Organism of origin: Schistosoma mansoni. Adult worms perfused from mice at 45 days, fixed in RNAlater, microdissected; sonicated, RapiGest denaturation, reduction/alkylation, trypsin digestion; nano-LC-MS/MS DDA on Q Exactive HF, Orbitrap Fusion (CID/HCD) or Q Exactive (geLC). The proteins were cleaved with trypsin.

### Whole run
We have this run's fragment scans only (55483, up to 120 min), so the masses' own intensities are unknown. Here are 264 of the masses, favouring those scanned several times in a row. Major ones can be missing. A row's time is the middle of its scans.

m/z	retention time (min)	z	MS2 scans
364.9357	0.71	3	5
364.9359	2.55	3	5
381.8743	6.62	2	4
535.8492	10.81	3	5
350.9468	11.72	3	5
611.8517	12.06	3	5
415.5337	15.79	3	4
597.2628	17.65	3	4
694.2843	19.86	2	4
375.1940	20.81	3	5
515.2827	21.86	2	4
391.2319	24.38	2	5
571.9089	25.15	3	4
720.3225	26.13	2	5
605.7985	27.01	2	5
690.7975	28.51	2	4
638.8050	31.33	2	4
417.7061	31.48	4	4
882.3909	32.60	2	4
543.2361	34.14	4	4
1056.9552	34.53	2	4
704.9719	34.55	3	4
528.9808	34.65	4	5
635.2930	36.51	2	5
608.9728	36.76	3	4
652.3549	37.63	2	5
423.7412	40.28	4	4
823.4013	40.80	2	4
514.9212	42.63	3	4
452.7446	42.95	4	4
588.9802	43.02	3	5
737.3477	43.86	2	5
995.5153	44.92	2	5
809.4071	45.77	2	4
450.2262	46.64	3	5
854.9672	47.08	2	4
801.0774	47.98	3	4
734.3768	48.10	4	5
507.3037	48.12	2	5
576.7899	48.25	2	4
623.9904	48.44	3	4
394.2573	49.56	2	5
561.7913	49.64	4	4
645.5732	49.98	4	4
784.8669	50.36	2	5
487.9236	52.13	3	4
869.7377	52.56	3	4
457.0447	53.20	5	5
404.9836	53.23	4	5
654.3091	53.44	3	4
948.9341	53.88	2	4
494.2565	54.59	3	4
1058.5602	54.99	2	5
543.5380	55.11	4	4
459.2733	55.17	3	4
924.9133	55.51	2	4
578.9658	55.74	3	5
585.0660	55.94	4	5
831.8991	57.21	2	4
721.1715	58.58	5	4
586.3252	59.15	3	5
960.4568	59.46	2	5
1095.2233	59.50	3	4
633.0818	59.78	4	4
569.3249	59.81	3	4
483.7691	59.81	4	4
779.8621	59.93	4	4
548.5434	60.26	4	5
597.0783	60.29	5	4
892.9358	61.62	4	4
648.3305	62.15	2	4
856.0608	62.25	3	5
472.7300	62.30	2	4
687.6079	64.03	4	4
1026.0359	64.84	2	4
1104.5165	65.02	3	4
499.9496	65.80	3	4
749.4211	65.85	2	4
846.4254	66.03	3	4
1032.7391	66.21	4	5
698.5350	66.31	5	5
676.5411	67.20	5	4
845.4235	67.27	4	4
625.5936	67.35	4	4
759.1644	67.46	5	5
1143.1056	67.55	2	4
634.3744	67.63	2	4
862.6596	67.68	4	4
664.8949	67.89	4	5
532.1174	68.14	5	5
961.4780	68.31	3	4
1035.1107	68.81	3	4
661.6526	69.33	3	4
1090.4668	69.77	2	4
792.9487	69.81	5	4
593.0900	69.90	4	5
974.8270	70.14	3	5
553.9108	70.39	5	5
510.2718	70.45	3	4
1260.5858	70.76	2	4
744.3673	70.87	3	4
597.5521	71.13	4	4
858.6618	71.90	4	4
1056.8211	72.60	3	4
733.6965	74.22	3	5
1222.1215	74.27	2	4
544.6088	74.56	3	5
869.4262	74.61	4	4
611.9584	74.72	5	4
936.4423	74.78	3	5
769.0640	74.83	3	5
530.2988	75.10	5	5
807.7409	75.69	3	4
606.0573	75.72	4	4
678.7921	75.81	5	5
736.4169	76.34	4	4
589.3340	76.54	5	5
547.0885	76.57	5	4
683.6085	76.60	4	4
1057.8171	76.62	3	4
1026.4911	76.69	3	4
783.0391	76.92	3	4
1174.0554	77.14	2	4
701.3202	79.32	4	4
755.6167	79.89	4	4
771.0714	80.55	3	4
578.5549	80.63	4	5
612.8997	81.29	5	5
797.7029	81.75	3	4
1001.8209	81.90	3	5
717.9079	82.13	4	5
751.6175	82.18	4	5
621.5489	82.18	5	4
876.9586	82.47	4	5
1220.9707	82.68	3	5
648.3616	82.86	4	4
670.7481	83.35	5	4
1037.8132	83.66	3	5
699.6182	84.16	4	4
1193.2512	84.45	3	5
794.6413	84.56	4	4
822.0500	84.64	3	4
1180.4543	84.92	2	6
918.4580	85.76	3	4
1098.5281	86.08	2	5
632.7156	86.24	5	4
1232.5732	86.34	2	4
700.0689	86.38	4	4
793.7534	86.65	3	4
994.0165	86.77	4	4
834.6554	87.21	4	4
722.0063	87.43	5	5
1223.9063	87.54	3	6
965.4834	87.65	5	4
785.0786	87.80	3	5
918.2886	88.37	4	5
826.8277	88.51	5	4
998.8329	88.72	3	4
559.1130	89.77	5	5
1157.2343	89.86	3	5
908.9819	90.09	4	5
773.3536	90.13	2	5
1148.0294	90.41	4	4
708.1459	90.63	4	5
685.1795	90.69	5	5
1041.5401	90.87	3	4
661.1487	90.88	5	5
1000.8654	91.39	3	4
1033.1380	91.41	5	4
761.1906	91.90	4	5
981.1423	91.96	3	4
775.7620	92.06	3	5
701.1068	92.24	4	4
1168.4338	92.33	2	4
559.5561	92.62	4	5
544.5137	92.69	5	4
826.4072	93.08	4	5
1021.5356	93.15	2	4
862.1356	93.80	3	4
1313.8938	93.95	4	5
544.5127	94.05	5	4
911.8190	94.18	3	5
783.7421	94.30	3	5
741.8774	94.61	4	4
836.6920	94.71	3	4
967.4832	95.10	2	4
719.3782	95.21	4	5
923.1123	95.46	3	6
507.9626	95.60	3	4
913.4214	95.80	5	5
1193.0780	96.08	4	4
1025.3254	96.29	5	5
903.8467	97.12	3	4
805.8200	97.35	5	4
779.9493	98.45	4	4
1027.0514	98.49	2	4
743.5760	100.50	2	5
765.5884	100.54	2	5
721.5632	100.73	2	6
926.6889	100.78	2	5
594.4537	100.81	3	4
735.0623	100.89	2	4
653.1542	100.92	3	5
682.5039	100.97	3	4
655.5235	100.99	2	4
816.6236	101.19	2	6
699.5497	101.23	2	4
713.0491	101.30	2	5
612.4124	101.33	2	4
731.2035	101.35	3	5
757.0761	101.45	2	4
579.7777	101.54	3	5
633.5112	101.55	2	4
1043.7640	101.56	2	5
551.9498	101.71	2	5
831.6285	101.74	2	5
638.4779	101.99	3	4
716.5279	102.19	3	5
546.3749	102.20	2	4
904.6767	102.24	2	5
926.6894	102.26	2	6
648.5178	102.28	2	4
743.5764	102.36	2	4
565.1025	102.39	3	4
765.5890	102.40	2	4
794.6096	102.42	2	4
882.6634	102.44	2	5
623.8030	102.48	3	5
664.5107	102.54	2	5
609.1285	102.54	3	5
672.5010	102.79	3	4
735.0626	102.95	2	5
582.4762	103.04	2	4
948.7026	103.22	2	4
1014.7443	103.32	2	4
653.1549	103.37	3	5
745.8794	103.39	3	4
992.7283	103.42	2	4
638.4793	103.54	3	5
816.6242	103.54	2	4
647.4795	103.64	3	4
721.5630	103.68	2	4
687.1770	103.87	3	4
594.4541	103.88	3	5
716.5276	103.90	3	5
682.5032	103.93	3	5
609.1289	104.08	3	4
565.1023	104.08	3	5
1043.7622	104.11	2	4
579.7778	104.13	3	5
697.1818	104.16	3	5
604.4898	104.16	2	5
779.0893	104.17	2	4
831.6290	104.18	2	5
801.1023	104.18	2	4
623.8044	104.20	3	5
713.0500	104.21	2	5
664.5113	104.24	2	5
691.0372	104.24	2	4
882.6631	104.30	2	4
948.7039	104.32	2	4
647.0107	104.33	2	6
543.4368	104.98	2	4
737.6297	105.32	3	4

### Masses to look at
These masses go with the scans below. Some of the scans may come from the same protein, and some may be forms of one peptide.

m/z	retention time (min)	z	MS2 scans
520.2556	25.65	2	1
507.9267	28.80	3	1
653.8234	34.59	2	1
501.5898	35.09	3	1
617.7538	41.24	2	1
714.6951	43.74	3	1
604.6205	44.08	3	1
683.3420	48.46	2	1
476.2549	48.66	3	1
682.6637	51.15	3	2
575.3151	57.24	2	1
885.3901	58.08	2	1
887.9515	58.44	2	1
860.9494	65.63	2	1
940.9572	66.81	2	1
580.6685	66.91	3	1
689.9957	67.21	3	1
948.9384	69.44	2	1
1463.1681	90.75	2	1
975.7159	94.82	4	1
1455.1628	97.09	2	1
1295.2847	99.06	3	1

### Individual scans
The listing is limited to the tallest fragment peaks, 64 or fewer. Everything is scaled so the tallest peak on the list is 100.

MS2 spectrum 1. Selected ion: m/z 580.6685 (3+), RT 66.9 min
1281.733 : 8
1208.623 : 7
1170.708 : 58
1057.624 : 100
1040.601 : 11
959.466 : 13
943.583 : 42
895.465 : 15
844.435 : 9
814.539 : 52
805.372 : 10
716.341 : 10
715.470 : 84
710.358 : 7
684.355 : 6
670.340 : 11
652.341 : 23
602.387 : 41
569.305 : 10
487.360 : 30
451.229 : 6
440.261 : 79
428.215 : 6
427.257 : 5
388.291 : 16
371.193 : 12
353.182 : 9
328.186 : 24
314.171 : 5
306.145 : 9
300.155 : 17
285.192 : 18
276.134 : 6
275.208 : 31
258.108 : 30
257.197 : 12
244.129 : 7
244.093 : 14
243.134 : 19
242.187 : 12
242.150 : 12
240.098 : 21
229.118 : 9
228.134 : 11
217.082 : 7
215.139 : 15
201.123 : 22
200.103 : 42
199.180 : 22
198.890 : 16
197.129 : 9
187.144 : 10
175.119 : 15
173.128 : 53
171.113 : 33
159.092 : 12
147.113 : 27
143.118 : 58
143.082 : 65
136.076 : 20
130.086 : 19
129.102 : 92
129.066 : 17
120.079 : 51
Candidate peptides:
1. AAGLEQLNEVLDVIKK (0.99)
Matched peaks:
129.066	int(AG)
129.102	y1-H2O
130.086	y1-NH3
143.082	b2
143.118	int(GL-CO)
147.113	y1
171.113	int(GL)
200.103	b3
215.139	int(LE-CO)
228.134	int(LN)
229.118	int(EV)
240.098	int(EQ-H2O)
242.150	int(QL)
242.187	int(IK)
243.134	int(LE)
244.093	int(NE)
257.197	y2-H2O
258.108	int(EQ)
275.208	y2
300.155	int(GLE)
328.186	int(VLD)
353.182	int(LEQ-H2O)
371.193	int(LEQ)
388.291	y3
427.257	int(VLDV)
428.215	int(GLEQ)
487.360	y4
602.387	y5
715.470	y6
814.539	y7
943.583	y8
1040.601	y9-NH3
1057.624	y9
1170.708	y10
1281.733	y11-NH3
Likely also present: TVTDTGFTLLEALDKM[Oxidation]EPPAR, 4+, precursor 581.05. Ions: y1 175.119, b2 201.123, y4 440.261, y5 569.305, y6 716.341, y7 844.435, y8 959.466

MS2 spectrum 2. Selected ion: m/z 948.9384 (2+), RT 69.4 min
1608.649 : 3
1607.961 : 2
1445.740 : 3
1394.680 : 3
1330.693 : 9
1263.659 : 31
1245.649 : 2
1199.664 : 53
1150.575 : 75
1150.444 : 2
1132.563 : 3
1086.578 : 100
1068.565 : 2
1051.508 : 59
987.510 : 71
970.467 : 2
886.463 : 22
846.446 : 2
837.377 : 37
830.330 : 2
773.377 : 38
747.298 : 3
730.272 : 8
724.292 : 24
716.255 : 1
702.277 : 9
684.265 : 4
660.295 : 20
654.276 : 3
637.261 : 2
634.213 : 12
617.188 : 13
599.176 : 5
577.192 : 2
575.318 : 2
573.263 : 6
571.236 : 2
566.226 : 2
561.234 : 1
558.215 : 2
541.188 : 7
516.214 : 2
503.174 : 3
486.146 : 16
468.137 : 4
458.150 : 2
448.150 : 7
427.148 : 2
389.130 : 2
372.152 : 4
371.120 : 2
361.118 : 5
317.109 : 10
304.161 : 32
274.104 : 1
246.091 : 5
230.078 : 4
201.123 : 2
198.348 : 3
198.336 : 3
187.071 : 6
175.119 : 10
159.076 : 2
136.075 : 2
Candidate peptides:
1. GESDNMIVTILSAM[Oxidation]DER (0.99)
Matched peaks:
159.076	a2
175.119	y1
187.071	b2
201.123	int(VT)
230.078	int(DN)
246.091	int(NM)
274.104	b3
304.161	y2
317.109	int(SDN)
361.118	int(DNM)
371.120	b4-H2O
389.130	b4
448.150	int(SDNM)
486.146	b5-NH3
503.174	b5
566.226	y4
573.263	y5-CH4SO
617.188	b6-NH3
634.213	b6
637.261	y5
660.295	y6-CH4SO
724.292	y6
730.272	b7-NH3
747.298	b7
773.377	y7-CH4SO
837.377	y7
886.463	y8-CH4SO
987.510	y9-CH4SO
1051.508	y9
1086.578	y10-CH4SO
1132.563	y10-H2O
1150.575	y10
1199.664	y11-CH4SO
1245.649	y11-H2O
1263.659	y11

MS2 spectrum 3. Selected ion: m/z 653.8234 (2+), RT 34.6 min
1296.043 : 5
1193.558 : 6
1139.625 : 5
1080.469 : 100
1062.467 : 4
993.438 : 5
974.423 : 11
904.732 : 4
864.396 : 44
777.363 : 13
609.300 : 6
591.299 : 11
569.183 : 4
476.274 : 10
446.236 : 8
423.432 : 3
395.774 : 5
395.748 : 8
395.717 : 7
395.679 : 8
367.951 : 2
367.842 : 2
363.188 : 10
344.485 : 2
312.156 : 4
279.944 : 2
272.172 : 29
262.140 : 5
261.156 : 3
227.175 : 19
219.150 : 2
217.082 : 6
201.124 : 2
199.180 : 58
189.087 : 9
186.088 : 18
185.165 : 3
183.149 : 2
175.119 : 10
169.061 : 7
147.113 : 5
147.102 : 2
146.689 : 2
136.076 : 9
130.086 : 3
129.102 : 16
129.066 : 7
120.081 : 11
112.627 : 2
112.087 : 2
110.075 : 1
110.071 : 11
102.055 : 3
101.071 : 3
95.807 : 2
Candidate peptides:
1. ILSESGEDLTDK (0.99)
Matched peaks:
102.055	imm(E)
129.102	y1-H2O
130.086	y1-NH3
147.113	y1
189.087	int(SE-CO)
199.180	a2
201.124	int(LS)
217.082	int(SE)
227.175	b2
262.140	y2
363.188	y3
476.274	y4
591.299	y5
777.363	y7
864.396	y8
993.438	y9
1062.467	y10-H2O
1080.469	y10
1193.558	y11

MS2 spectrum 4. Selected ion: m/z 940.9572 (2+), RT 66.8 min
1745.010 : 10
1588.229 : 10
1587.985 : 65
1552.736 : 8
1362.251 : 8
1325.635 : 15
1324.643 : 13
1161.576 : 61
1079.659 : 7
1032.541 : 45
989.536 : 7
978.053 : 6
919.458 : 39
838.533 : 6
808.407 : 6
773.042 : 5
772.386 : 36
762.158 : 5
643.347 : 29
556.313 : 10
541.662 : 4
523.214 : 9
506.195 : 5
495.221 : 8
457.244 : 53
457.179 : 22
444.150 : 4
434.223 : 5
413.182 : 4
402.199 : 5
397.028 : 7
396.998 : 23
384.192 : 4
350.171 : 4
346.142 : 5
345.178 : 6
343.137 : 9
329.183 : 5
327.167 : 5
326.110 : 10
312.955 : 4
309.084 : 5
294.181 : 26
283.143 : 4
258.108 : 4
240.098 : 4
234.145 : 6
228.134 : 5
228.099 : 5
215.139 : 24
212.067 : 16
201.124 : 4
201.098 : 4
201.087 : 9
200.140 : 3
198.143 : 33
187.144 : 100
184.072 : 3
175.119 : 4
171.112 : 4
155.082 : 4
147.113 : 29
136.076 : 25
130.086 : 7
Candidate peptides:
1. TINNNYELFESVYFK (0.99)
Matched peaks:
130.086	y1-NH3
136.076	imm(Y)
147.113	y1
187.144	a2
200.140	int(IN-CO)
215.139	b2
228.134	int(IN)
294.181	y2
329.183	b3
343.137	int(NNN)
350.171	int(SVY)
457.244	y3
556.313	y4
643.347	y5
772.386	y6
919.458	y7
1032.541	y8
1161.576	y9
1324.643	y10
1325.635	y10 M+1
1552.736	y12

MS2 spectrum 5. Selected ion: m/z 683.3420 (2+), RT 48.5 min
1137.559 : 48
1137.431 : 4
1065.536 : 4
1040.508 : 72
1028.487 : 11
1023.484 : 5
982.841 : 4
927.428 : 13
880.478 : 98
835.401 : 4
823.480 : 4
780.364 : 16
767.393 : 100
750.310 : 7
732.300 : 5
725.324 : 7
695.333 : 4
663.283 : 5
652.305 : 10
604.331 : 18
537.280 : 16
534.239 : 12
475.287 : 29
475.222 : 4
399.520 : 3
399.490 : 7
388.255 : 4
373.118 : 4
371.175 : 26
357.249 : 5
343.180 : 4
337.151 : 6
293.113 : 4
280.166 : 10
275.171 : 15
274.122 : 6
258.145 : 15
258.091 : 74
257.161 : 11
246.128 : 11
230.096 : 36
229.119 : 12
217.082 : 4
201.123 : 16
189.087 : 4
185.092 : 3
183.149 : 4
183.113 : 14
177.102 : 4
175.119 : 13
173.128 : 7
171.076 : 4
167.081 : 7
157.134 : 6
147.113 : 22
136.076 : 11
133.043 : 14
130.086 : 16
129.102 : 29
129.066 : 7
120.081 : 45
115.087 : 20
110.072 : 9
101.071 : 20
Candidate peptides:
1. LDPC[Carbamidomethyl]IYESLQK (0.99)
Matched peaks:
101.071	imm(Q)
129.102	y1-H2O
130.086	y1-NH3
133.043	imm(C(cam))
136.076	imm(Y)
147.113	y1
189.087	int(ES-CO)
201.123	a2
217.082	int(ES)
229.119	b2
230.096	int(PC[Carbamidomethyl]-CO)
246.128	int(C[Carbamidomethyl]I-CO)
257.161	y2-H2O
258.091	int(PC[Carbamidomethyl])
258.145	y2-NH3
274.122	int(C[Carbamidomethyl]I)
275.171	y2
293.113	int(YE)
371.175	int(PC[Carbamidomethyl]I)
373.118	int(DPC[Carbamidomethyl])
388.255	y3
475.287	y4
534.239	int(PC[Carbamidomethyl]IY)
604.331	y5
663.283	int(PC[Carbamidomethyl]IYE)
750.310	int(PC[Carbamidomethyl]IYES)
767.393	y6
880.478	y7
1023.484	y8-NH3
1040.508	y8
1137.559	y9

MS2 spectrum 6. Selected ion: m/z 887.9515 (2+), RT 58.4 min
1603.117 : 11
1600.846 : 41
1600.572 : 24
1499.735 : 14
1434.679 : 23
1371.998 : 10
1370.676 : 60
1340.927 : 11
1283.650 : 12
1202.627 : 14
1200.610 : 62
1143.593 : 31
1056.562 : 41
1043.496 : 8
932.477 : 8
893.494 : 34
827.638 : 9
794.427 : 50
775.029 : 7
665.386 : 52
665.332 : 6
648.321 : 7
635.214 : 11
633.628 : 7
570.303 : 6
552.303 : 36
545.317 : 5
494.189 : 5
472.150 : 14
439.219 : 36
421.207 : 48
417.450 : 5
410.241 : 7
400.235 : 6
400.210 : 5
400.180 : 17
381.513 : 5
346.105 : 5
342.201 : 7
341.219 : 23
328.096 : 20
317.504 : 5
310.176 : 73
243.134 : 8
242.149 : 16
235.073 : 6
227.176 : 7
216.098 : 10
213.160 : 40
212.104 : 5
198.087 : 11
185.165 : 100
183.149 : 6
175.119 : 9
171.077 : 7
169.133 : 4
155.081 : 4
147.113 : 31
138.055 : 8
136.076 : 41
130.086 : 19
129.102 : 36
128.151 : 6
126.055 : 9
Candidate peptides:
1. VIQSM[Oxidation]GSYVELLEYK (0.99)
Matched peaks:
129.102	y1-H2O
130.086	y1-NH3
136.076	imm(Y)
147.113	y1
185.165	a2
198.087	int(QS-H2O)
213.160	b2
216.098	int(QS)
227.176	int(LL)
235.073	int(SM[Oxidation])
242.149	int(IQ)
243.134	int(EL)
310.176	y2
341.219	b3
342.201	int(VEL)
410.241	b4-H2O
421.207	y3-H2O
439.219	y3
552.303	y4
665.386	y5
794.427	y6
893.494	y7
1056.562	y8
1143.593	y9
1200.610	y10
1283.650	y11-CH4SO
1370.676	y12-CH4SO
1434.679	y12

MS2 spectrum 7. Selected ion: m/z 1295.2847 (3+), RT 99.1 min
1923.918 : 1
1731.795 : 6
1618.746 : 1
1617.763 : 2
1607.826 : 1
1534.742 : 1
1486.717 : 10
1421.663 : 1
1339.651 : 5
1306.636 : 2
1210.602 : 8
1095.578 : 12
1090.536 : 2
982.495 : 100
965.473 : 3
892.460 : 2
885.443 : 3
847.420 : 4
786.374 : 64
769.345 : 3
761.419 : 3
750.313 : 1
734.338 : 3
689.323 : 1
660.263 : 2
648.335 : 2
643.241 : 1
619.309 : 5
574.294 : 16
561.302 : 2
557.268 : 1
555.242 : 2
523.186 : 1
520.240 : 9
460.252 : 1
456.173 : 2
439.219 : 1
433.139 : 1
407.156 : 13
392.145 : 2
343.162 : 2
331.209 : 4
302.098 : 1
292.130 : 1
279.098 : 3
Candidate peptides:
1. DYQLVDIKDGFLSLMGEDLNMFEDIPVPDNEVGR (0.99)
Matched peaks:
279.098	b2
292.130	int(YQ)
302.098	int(GED)
331.209	y3
343.162	int(DLN)
392.145	int(FED)
407.156	b3
433.139	int(MGED)
456.173	int(PDNE)
460.252	y4
520.240	b4
523.186	int(MFED)
555.242	int(PDNEV)
557.268	y5-NH3
574.294	y5
619.309	b5
689.323	y6
734.338	b6
769.345	y7-NH3
786.374	y7
847.420	b7
885.443	y8
965.473	y9-NH3
982.495	y9
1090.536	b9
1095.578	y10
1210.602	y11
1339.651	y12
1486.717	y13
1607.826	b14
1617.763	y14
1731.795	y15

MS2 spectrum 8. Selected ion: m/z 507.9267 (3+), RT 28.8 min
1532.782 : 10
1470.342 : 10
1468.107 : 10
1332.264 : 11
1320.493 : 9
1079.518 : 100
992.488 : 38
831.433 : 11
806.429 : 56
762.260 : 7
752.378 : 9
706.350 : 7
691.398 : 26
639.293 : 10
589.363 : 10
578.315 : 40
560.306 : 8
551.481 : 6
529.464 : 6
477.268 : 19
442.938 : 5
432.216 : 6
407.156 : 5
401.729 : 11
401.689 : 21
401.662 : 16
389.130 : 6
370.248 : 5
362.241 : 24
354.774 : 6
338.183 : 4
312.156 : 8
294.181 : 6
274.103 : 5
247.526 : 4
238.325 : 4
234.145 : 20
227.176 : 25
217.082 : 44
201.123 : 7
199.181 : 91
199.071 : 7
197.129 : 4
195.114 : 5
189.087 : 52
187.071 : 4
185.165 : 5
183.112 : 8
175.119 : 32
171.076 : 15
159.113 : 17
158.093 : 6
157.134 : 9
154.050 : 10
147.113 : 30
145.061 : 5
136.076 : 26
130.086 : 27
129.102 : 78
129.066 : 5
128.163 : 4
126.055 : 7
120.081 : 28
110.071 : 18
Against scan 3, the neutral mass is about 215.13 Da heavier. The peaks in common include scan 3's b2 and y1. Shifted by that mass: that scan's y2 to 477.268 (y4 here), y3 to 578.315 (y5 here), y4 to 691.398 (y6 here), y5 to 806.429 (y7 here), y7 to 992.488 (y9 here).
Candidate peptides:
1. ILSESGEDLTDKSK (0.99)
Matched peaks:
129.102	y1-H2O
130.086	y1-NH3
145.061	int(SG)
147.113	y1
183.112	int(LS-H2O)
187.071	int(GE)
189.087	int(SE-CO)
199.071	int(SE-H2O)
199.181	a2
201.123	int(LS)
217.082	int(SE)
227.176	b2
234.145	y2
274.103	int(ESG)
362.241	y3
389.130	int(SGED)
477.268	y4
560.306	y5-H2O
578.315	y5
639.293	y12-H2O++
691.398	y6
806.429	y7
992.488	y9
1079.518	y10

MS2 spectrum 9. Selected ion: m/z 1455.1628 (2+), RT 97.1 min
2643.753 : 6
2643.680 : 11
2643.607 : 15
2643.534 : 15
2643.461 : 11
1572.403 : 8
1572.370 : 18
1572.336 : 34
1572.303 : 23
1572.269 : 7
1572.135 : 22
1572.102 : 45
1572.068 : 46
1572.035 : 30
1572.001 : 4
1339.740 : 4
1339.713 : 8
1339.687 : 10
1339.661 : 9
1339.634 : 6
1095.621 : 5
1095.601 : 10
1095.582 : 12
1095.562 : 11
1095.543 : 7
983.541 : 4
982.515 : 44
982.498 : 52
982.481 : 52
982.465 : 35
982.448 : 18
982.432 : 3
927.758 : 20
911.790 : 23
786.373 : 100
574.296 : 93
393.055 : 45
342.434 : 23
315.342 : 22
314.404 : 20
Compared with scan 7, the neutral mass is about 974.52 Da lighter. The peaks in common include that scan's y5, y7, y9, y10 and y12.
Candidate peptides:
1. DGFLSLMGEDLNMFEDIPVPDNEVGR (0.60)
Matched peaks:
574.296	y5
786.373	y7
982.498	y9
1095.582	y10
1339.661	y12

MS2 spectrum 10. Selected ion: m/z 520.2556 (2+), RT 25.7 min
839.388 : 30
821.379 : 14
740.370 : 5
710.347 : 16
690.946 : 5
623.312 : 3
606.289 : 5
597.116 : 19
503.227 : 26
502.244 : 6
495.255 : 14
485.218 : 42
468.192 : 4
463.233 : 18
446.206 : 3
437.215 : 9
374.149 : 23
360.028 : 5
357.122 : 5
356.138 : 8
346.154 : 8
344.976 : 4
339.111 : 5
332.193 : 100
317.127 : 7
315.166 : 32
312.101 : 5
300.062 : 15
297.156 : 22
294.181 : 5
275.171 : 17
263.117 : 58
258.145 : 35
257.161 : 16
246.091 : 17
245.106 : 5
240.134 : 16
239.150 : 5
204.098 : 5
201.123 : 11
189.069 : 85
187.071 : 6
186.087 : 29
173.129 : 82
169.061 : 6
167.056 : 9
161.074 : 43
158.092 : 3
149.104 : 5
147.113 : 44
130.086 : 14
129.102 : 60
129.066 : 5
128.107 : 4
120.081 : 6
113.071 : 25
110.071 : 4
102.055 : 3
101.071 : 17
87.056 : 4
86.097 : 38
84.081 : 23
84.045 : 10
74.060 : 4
Candidate peptides:
1. SIESQGGSFK (0.99)
Matched peaks:
84.045	imm(E-H2O)
84.081	imm(K-NH3)
86.097	imm(L/I)
101.071	imm(Q)
102.055	imm(E)
120.081	imm(F)
129.102	y1-H2O
130.086	y1-NH3
147.113	y1
173.129	a2
201.123	b2
294.181	y2
495.255	y5
606.289	y6-NH3
623.312	y6
710.347	y7
821.379	y8-H2O
839.388	y8

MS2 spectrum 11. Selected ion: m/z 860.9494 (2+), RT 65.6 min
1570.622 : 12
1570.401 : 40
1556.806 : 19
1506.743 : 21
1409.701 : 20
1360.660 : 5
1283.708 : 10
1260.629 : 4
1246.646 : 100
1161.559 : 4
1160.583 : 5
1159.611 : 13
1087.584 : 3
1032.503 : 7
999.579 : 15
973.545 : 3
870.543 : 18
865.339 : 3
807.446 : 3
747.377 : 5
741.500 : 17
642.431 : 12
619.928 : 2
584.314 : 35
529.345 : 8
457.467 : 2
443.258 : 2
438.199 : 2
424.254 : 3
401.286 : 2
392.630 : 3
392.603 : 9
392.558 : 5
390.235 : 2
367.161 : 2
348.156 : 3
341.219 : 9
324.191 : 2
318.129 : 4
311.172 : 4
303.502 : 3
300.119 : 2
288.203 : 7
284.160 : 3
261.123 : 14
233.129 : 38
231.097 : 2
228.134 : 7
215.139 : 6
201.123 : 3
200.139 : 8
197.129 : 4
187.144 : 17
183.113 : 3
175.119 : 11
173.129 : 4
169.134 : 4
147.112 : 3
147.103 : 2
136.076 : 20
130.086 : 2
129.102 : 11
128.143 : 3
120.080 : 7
Candidate peptides:
1. TLPYSC[Carbamidomethyl]EEVIQILR (0.99)
Matched peaks:
136.076	imm(Y)
175.119	y1
187.144	a2
197.129	b2-H2O
215.139	b2
233.129	int(PY-CO)
261.123	int(PY)
288.203	y2
341.219	int(VIQ)
348.156	int(PYS)
401.286	y3
529.345	y4
642.431	y5
741.500	y6
870.543	y7
999.579	y8
1159.611	y9
1246.646	y10
1409.701	y11
1506.743	y12

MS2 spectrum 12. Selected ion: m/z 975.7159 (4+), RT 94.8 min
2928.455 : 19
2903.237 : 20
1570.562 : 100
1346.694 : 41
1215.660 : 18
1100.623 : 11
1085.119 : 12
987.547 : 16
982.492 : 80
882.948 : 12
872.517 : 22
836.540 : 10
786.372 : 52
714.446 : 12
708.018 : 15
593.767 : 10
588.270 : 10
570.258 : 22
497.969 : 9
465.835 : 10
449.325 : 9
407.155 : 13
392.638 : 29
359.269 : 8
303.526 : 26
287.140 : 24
Candidate peptides:
1. DYQLVDIKDGFLSLMGEDLNM[Oxidation]FEDIPVPDNEVGR (0.30)
2. DYQLVDIKDGFLSLM[Oxidation]GEDLNMFEDIPVPDNEVGR (0.30)
Same sequence; the site is what is uncertain.
Matched peaks for the first candidate:
407.155	b3
786.372	y7
982.492	y9

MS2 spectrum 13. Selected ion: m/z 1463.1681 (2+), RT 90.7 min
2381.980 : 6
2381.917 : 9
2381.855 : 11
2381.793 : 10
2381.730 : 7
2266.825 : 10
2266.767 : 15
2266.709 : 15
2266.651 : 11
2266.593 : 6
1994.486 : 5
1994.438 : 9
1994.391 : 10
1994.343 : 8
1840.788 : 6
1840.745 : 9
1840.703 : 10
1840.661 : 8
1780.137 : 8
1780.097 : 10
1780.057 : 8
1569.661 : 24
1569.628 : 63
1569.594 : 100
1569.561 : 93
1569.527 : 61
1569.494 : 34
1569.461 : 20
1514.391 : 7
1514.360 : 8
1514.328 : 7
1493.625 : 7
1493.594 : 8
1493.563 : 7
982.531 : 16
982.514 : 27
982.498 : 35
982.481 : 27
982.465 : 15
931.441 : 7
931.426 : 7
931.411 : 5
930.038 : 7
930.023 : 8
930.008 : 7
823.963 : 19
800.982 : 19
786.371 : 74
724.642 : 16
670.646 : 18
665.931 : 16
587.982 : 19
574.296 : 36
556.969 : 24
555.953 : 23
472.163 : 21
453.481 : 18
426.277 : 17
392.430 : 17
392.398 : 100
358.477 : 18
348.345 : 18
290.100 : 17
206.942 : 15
Candidate peptides:
1. DGFLSLM[Oxidation]GEDLNMFEDIPVPDNEVGR (0.40)
2. DGFLSLMGEDLNM[Oxidation]FEDIPVPDNEVGR (0.20)
Same sequence; the site is what is uncertain.
Matched peaks for the first candidate:
574.296	y5
786.371	y7
982.498	y9
1569.661	b14-NH3

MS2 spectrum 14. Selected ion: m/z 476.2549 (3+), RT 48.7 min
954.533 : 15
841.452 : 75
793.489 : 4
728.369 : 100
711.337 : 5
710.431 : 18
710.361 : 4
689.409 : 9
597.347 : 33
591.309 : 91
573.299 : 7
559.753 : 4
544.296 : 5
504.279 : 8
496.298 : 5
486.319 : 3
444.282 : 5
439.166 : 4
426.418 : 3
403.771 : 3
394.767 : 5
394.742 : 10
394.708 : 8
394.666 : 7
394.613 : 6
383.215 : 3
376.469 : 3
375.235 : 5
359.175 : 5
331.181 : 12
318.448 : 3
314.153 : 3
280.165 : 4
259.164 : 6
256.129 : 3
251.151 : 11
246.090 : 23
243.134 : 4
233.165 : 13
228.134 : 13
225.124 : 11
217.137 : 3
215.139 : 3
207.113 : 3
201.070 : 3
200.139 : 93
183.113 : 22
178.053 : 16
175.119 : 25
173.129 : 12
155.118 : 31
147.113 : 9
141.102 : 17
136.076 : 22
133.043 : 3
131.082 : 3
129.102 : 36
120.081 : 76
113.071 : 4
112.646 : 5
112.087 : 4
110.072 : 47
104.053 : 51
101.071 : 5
Candidate peptides:
1. NIGGMILHSELSR (0.99)
Matched peaks:
104.053	imm(M)
110.072	imm(H)
112.087	imm(R-NH3)
175.119	y1
200.139	a2
215.139	int(EL-CO)
225.124	int(EL-H2O)
228.134	b2
243.134	int(EL)
246.090	int(GGM)
251.151	int(LH)
359.175	int(IGGM)
375.235	y3
504.279	y4
573.299	y5-H2O
591.309	y5
710.361	y6-H2O
711.337	y6-NH3
728.369	y6
841.452	y7
954.533	y8

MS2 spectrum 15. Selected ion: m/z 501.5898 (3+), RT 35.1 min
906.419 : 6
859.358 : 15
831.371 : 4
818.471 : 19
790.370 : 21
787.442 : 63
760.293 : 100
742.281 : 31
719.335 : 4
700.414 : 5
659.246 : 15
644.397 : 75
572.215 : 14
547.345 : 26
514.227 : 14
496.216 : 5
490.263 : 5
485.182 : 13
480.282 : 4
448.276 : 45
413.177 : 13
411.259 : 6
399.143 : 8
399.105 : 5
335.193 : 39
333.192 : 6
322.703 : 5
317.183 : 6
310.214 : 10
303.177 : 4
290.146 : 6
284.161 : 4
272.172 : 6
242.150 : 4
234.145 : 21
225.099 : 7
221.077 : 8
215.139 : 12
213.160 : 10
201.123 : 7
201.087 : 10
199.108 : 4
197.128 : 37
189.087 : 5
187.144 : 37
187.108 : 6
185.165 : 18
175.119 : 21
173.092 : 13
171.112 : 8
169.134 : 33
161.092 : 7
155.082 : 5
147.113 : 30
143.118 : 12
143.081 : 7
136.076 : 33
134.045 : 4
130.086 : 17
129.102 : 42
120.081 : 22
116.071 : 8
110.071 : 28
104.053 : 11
Candidate peptides:
1. TSSHTMDVPVITSK (0.99)
Matched peaks:
104.053	imm(M)
110.071	imm(H)
129.102	y1-H2O
130.086	y1-NH3
147.113	y1
161.092	a2
169.134	int(VP-CO)
185.165	int(VI-CO)
187.144	int(IT-CO)
189.087	b2
197.128	int(VP)
213.160	int(VI)
215.139	int(IT)
225.099	int(SH)
234.145	y2
310.214	int(PVI)
317.183	y3-H2O
322.703	y6++
335.193	y3
411.259	int(PVIT)
413.177	b4
448.276	y4
485.182	int(HTMD)
496.216	b5-H2O
514.227	b5
547.345	y5
644.397	y6
742.281	b7-H2O
760.293	b7
831.371	a8
859.358	b8

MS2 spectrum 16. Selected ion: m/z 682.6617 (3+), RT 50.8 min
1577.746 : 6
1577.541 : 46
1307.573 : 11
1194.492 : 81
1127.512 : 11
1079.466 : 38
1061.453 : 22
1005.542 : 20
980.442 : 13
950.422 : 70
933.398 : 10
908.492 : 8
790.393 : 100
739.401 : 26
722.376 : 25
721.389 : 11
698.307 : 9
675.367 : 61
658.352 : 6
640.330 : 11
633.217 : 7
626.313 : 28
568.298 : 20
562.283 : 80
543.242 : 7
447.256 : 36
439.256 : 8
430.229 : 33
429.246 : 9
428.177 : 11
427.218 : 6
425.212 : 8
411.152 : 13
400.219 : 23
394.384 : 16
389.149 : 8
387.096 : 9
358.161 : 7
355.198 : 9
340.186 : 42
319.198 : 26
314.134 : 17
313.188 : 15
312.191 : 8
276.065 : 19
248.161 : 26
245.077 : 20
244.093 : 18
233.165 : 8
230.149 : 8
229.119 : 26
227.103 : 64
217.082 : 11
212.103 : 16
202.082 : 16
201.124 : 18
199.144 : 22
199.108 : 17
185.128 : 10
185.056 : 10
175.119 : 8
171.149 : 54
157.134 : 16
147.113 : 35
Candidate peptides:
1. VVNSPEILDEC[Carbamidomethyl]DIDQATK (0.99)
Matched peaks:
147.113	y1
171.149	a2
199.108	int(PE-CO)
199.144	b2
201.124	int(LD-CO)
202.082	int(NS)
217.082	int(DE-CO)
227.103	int(PE)
229.119	int(LD)
230.149	y2-H2O
244.093	int(DQ)
245.077	int(DE)
248.161	y2
276.065	int(C[Carbamidomethyl]D)
313.188	b3
314.134	int(SPE)
319.198	y3
340.186	int(PEI)
358.161	int(LDE)
389.149	int(C[Carbamidomethyl]DI)
400.219	b4
427.218	int(SPEI)
428.177	int(NSPE)
429.246	y4-H2O
430.229	y4-NH3
447.256	y4
562.283	y5
568.298	int(PEILD)
626.313	b6
675.367	y6
721.389	b7-H2O
722.376	b7-NH3
739.401	b7
790.393	y7
933.398	y8-NH3
950.422	y8
1061.453	y9-H2O
1079.466	y9
1194.492	y10
1307.573	y11

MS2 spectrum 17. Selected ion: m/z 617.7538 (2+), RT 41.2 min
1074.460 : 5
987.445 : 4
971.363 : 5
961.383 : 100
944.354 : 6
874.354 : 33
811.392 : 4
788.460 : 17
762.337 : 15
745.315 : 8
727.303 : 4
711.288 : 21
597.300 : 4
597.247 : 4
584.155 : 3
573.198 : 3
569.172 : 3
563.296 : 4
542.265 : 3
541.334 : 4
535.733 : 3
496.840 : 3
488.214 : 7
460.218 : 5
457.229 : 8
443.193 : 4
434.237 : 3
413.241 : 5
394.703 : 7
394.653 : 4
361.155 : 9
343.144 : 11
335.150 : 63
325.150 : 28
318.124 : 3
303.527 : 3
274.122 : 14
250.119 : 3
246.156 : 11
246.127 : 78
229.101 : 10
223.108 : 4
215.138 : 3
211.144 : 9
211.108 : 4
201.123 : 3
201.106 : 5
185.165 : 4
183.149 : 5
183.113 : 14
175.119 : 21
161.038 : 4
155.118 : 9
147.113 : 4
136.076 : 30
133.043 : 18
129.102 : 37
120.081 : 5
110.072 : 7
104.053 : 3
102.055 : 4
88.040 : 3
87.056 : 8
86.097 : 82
Candidate peptides:
1. C[Carbamidomethyl]LSYNFDC[Carbamidomethyl]R (0.99)
Matched peaks:
86.097	imm(L/I)
87.056	imm(N)
88.040	imm(D)
120.081	imm(F)
133.043	a1
136.076	imm(Y)
175.119	y1
183.113	int(LS-H2O)
201.123	int(LS)
246.127	a2
274.122	b2
318.124	y2-NH3
335.150	y2
343.144	b3-H2O
361.155	b3
597.247	y4
711.288	y5
874.354	y6
944.354	y7-NH3
961.383	y7
1074.460	y8

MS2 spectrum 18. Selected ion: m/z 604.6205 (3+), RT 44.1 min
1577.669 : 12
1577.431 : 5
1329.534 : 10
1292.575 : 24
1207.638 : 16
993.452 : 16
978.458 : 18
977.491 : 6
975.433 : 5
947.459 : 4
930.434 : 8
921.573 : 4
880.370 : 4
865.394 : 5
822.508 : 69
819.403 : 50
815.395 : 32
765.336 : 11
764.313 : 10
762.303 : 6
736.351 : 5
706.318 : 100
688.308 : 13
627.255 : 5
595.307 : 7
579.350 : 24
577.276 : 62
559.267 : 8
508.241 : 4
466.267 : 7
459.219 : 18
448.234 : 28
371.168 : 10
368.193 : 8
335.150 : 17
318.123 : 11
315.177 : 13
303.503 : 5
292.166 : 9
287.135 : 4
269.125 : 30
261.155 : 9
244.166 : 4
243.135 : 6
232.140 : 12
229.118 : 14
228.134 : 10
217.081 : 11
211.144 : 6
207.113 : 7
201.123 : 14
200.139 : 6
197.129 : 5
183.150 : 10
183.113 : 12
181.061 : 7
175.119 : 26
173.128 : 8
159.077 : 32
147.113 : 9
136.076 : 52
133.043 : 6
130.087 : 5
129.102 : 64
Candidate peptides:
1. LDYKTDEQLEELC[Carbamidomethyl]R (0.99)
Matched peaks:
133.043	imm(C(cam))
136.076	imm(Y)
175.119	y1
201.123	a2
217.081	int(TD)
229.118	b2
243.135	int(LE)
292.166	int(YK)
318.123	y2-NH3
335.150	y2
448.234	y3
508.241	int(DYKT)
559.267	y4-H2O
577.276	y4
688.308	y5-H2O
706.318	y5
736.351	b6
819.403	y6
865.394	b7
930.434	y7-NH3
947.459	y7
975.433	b8-H2O
993.452	b8
1292.575	y10

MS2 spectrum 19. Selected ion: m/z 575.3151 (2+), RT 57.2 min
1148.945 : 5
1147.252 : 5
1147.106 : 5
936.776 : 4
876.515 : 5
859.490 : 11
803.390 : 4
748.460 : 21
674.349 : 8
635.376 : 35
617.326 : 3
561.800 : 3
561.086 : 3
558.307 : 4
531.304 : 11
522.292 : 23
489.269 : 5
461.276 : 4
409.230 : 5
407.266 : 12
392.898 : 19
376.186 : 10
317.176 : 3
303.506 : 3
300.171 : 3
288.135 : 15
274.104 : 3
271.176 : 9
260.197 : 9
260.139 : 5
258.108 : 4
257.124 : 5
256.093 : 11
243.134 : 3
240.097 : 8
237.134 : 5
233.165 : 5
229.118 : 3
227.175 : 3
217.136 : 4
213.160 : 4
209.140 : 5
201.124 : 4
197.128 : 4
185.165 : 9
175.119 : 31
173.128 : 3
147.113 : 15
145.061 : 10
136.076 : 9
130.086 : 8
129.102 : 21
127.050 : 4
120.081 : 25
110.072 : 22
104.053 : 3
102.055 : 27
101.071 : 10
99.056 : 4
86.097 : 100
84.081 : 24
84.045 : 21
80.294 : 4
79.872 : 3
Candidate peptides:
1. GSEQIIDFIK (0.90)
Matched peaks:
84.045	imm(E-H2O)
84.081	imm(K-NH3)
86.097	imm(L/I)
101.071	imm(Q)
102.055	imm(E)
120.081	imm(F)
127.050	b2-H2O
129.102	y1-H2O
130.086	y1-NH3
145.061	b2
147.113	y1
201.124	int(ID-CO)
227.175	int(II)
229.118	int(ID)
240.097	int(EQ-H2O)
256.093	b3-H2O
258.108	int(EQ)
260.197	y2
274.104	b3
376.186	int(IDF)
407.266	y3
489.269	int(IIDF)
522.292	y4
635.376	y5
748.460	y6
859.490	y7-NH3
876.515	y7

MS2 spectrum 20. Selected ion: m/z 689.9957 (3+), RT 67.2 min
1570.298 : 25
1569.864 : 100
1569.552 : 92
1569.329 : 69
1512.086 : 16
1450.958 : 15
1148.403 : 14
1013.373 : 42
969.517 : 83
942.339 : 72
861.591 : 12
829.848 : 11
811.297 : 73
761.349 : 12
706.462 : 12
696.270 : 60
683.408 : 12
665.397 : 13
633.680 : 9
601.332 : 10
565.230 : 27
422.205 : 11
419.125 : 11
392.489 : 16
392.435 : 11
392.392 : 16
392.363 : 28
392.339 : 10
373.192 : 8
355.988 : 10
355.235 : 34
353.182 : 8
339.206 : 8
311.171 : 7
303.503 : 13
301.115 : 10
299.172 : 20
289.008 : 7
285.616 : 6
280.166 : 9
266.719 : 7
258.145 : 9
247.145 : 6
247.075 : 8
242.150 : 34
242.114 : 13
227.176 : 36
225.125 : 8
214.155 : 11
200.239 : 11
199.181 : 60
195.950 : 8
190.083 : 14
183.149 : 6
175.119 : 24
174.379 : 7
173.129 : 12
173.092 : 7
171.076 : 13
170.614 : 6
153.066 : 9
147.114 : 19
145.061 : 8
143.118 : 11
Candidate peptides:
1. LIQLQSIASTAMDMC[Carbamidomethyl]EEK (0.99)
Matched peaks:
147.114	y1
199.181	a2
227.176	b2
258.145	y2-H2O
355.235	b3
419.125	int(C[Carbamidomethyl]EE)
565.230	y4
665.397	b6-H2O
683.408	b6
696.270	y5
811.297	y6
942.339	y7
1013.373	y8

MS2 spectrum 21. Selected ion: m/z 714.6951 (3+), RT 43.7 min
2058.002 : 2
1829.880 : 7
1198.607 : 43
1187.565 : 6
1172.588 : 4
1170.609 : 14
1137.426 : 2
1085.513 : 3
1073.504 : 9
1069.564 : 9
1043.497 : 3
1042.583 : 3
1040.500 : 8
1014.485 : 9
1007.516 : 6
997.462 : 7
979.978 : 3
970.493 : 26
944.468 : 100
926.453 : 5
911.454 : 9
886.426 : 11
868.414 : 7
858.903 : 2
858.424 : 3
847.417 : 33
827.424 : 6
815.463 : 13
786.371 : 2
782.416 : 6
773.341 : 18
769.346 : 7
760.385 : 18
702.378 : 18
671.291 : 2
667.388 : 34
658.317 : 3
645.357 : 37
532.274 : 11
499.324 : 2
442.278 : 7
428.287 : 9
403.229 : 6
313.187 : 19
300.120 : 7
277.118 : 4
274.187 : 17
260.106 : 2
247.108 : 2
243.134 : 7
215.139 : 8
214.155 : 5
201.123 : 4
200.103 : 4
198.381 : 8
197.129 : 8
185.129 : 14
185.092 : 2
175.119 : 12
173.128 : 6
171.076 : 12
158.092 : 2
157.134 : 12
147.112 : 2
Candidate peptides:
1. LAQLSGRDEVEPSDIEEVR (0.99)
Matched peaks:
157.134	a2
158.092	y1-NH3
173.128	int(LS-CO)
175.119	y1
185.092	int(PS)
185.129	b2
200.103	int(AQ)
201.123	int(LS)
215.139	int(IE-CO)
243.134	int(IE)
274.187	y2
300.120	int(PSD)
313.187	b3
403.229	y3
532.274	y4
645.357	y5
671.291	int(PSDIEE)
760.385	y6
847.417	y7
858.903	y15++
926.453	y8-H2O
944.468	y8
970.493	b9
1069.564	b10
1073.504	y9
1170.609	a11
1172.588	y10
1198.607	b11
1829.880	y16

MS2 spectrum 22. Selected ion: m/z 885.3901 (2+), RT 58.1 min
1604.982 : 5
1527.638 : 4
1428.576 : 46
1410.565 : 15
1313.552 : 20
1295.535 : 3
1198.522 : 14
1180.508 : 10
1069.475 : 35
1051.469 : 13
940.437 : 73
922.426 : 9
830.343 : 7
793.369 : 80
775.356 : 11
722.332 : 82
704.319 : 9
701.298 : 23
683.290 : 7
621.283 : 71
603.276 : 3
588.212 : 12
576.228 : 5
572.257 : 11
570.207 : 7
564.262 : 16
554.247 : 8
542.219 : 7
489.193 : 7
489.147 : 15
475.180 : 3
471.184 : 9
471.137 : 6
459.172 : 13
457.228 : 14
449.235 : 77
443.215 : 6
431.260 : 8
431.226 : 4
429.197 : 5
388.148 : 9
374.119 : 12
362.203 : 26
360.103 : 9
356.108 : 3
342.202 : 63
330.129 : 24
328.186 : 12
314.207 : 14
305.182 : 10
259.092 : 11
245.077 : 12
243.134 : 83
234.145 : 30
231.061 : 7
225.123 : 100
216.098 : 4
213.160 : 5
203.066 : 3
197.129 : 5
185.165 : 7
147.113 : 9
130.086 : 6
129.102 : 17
Candidate peptides:
1. [Acetyl]-SIVDDEEFATGDSGASK (0.99)
Matched peaks:
129.102	y1-H2O
130.086	y1-NH3
147.113	y1
185.165	int(IV-CO)
203.066	int(DS)
213.160	int(IV)
216.098	int(SGA)
225.123	b2-H2O
231.061	int(DD)
234.145	y2
243.134	b2
245.077	int(DE)
259.092	int(EE)
305.182	y3
314.207	a3
328.186	int(IVD)
330.129	int(VDD)
342.202	b3
356.108	int(DEE-H2O)
360.103	int(DDE)
362.203	y4
374.119	int(DEE)
431.226	y5-H2O
443.215	int(IVDD)
449.235	y5
457.228	b4
459.172	int(VDDE)
489.147	int(DDEE)
554.247	b5-H2O
564.262	y6
572.257	b5
603.276	y7-H2O
621.283	y7
683.290	b6-H2O
701.298	b6
704.319	y8-H2O
722.332	y8
775.356	y9-H2O
793.369	y9
830.343	b7
922.426	y10-H2O
940.437	y10
1051.469	y11-H2O
1069.475	y11
1180.508	y12-H2O
1198.522	y12
1295.535	y13-H2O
1313.552	y13
1410.565	y14-H2O
1428.576	y14
1527.638	y15

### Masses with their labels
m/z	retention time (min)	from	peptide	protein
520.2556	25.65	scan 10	SIESQGGSFK	Eukaryotic translation initiation factor 2 subunit 1 (Q95W35)
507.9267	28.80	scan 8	ILSESGEDLTDKSK	acetate--CoA ligase (G4VI74)
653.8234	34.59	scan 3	ILSESGEDLTDK	acetate--CoA ligase (G4VI74)
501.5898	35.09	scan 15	TSSHTMDVPVITSK	Eukaryotic translation initiation factor 5A (G4VDD2)
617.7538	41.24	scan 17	C[Carbamidomethyl]LSYNFDC[Carbamidomethyl]R	acetate--CoA ligase (G4VI74)
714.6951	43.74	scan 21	LAQLSGRDEVEPSDIEEVR	RuvB-like helicase (G4VIM8)
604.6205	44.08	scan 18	LDYKTDEQLEELC[Carbamidomethyl]R	Eukaryotic translation initiation factor 2 subunit 1 (Q95W35)
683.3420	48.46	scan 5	LDPC[Carbamidomethyl]IYESLQK	RuvB-like helicase (G4VIM8)
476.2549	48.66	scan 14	NIGGMILHSELSR	Eukaryotic translation initiation factor 2 subunit 1 (Q95W35)
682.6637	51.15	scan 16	VVNSPEILDEC[Carbamidomethyl]DIDQATK	Eukaryotic translation initiation factor 2 subunit 1 (Q95W35)
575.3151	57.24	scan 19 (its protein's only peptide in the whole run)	GSEQIIDFIK	VWFA domain-containing protein (A0A5K4F679) (rests on one peptide)
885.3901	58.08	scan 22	[Acetyl]-SIVDDEEFATGDSGASK	Eukaryotic translation initiation factor 5A (G4VDD2)
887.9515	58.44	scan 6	VIQSM[Oxidation]GSYVELLEYK	Eukaryotic translation initiation factor 2 subunit 1 (Q95W35)
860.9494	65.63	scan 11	TLPYSC[Carbamidomethyl]EEVIQILR	RuvB-like helicase (G4VIM8)
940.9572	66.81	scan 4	TINNNYELFESVYFK	acetate--CoA ligase (G4VI74)
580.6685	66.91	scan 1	AAGLEQLNEVLDVIKK	Eukaryotic translation initiation factor 2 subunit 1 (Q95W35)
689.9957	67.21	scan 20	LIQLQSIASTAMDMC[Carbamidomethyl]EEK	acetate--CoA ligase (G4VI74)
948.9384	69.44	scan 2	GESDNMIVTILSAM[Oxidation]DER	Eukaryotic translation initiation factor 5A (G4VDD2)
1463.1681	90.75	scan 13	DGFLSLM[Oxidation]GEDLNMFEDIPVPDNEVGR (only a guess)	Eukaryotic translation initiation factor 5A (G4VDD2), if the peptide is right
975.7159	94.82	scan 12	DYQLVDIKDGFLSLMGEDLNM[Oxidation]FEDIPVPDNEVGR (only a guess)	Eukaryotic translation initiation factor 5A (G4VDD2), if the peptide is right
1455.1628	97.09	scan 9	DGFLSLMGEDLNMFEDIPVPDNEVGR (uncertain)	Eukaryotic translation initiation factor 5A (G4VDD2), if the peptide is right
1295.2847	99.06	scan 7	DYQLVDIKDGFLSLMGEDLNMFEDIPVPDNEVGR	Eukaryotic translation initiation factor 5A (G4VDD2)

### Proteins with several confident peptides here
- Scans 1, 6, 10, 14, 16 and 18: 6 peptides of Eukaryotic translation initiation factor 2 subunit 1 (Q95W35). These scans cover residues 25-52, 118-131, 154-171 and 243-268 of its 328 residues.
- Scans 2, 7, 15 and 22: 4 peptides of Eukaryotic translation initiation factor 5A (G4VDD2). These scans cover residues 2-18, 76-123 and 133-149 of its 160 residues. Scans 9, 12 and 13 may belong here too.
- Scans 3, 4, 8, 17 and 20: 5 peptides of acetate--CoA ligase (G4VI74). These scans cover residues 55-63, 198-215, 480-493 and 515-529 of its 701 residues.
- Scans 5, 11 and 21: 3 peptides of RuvB-like helicase (G4VIM8). These scans cover residues 172-182, 363-376 and 416-434 of its 456 residues.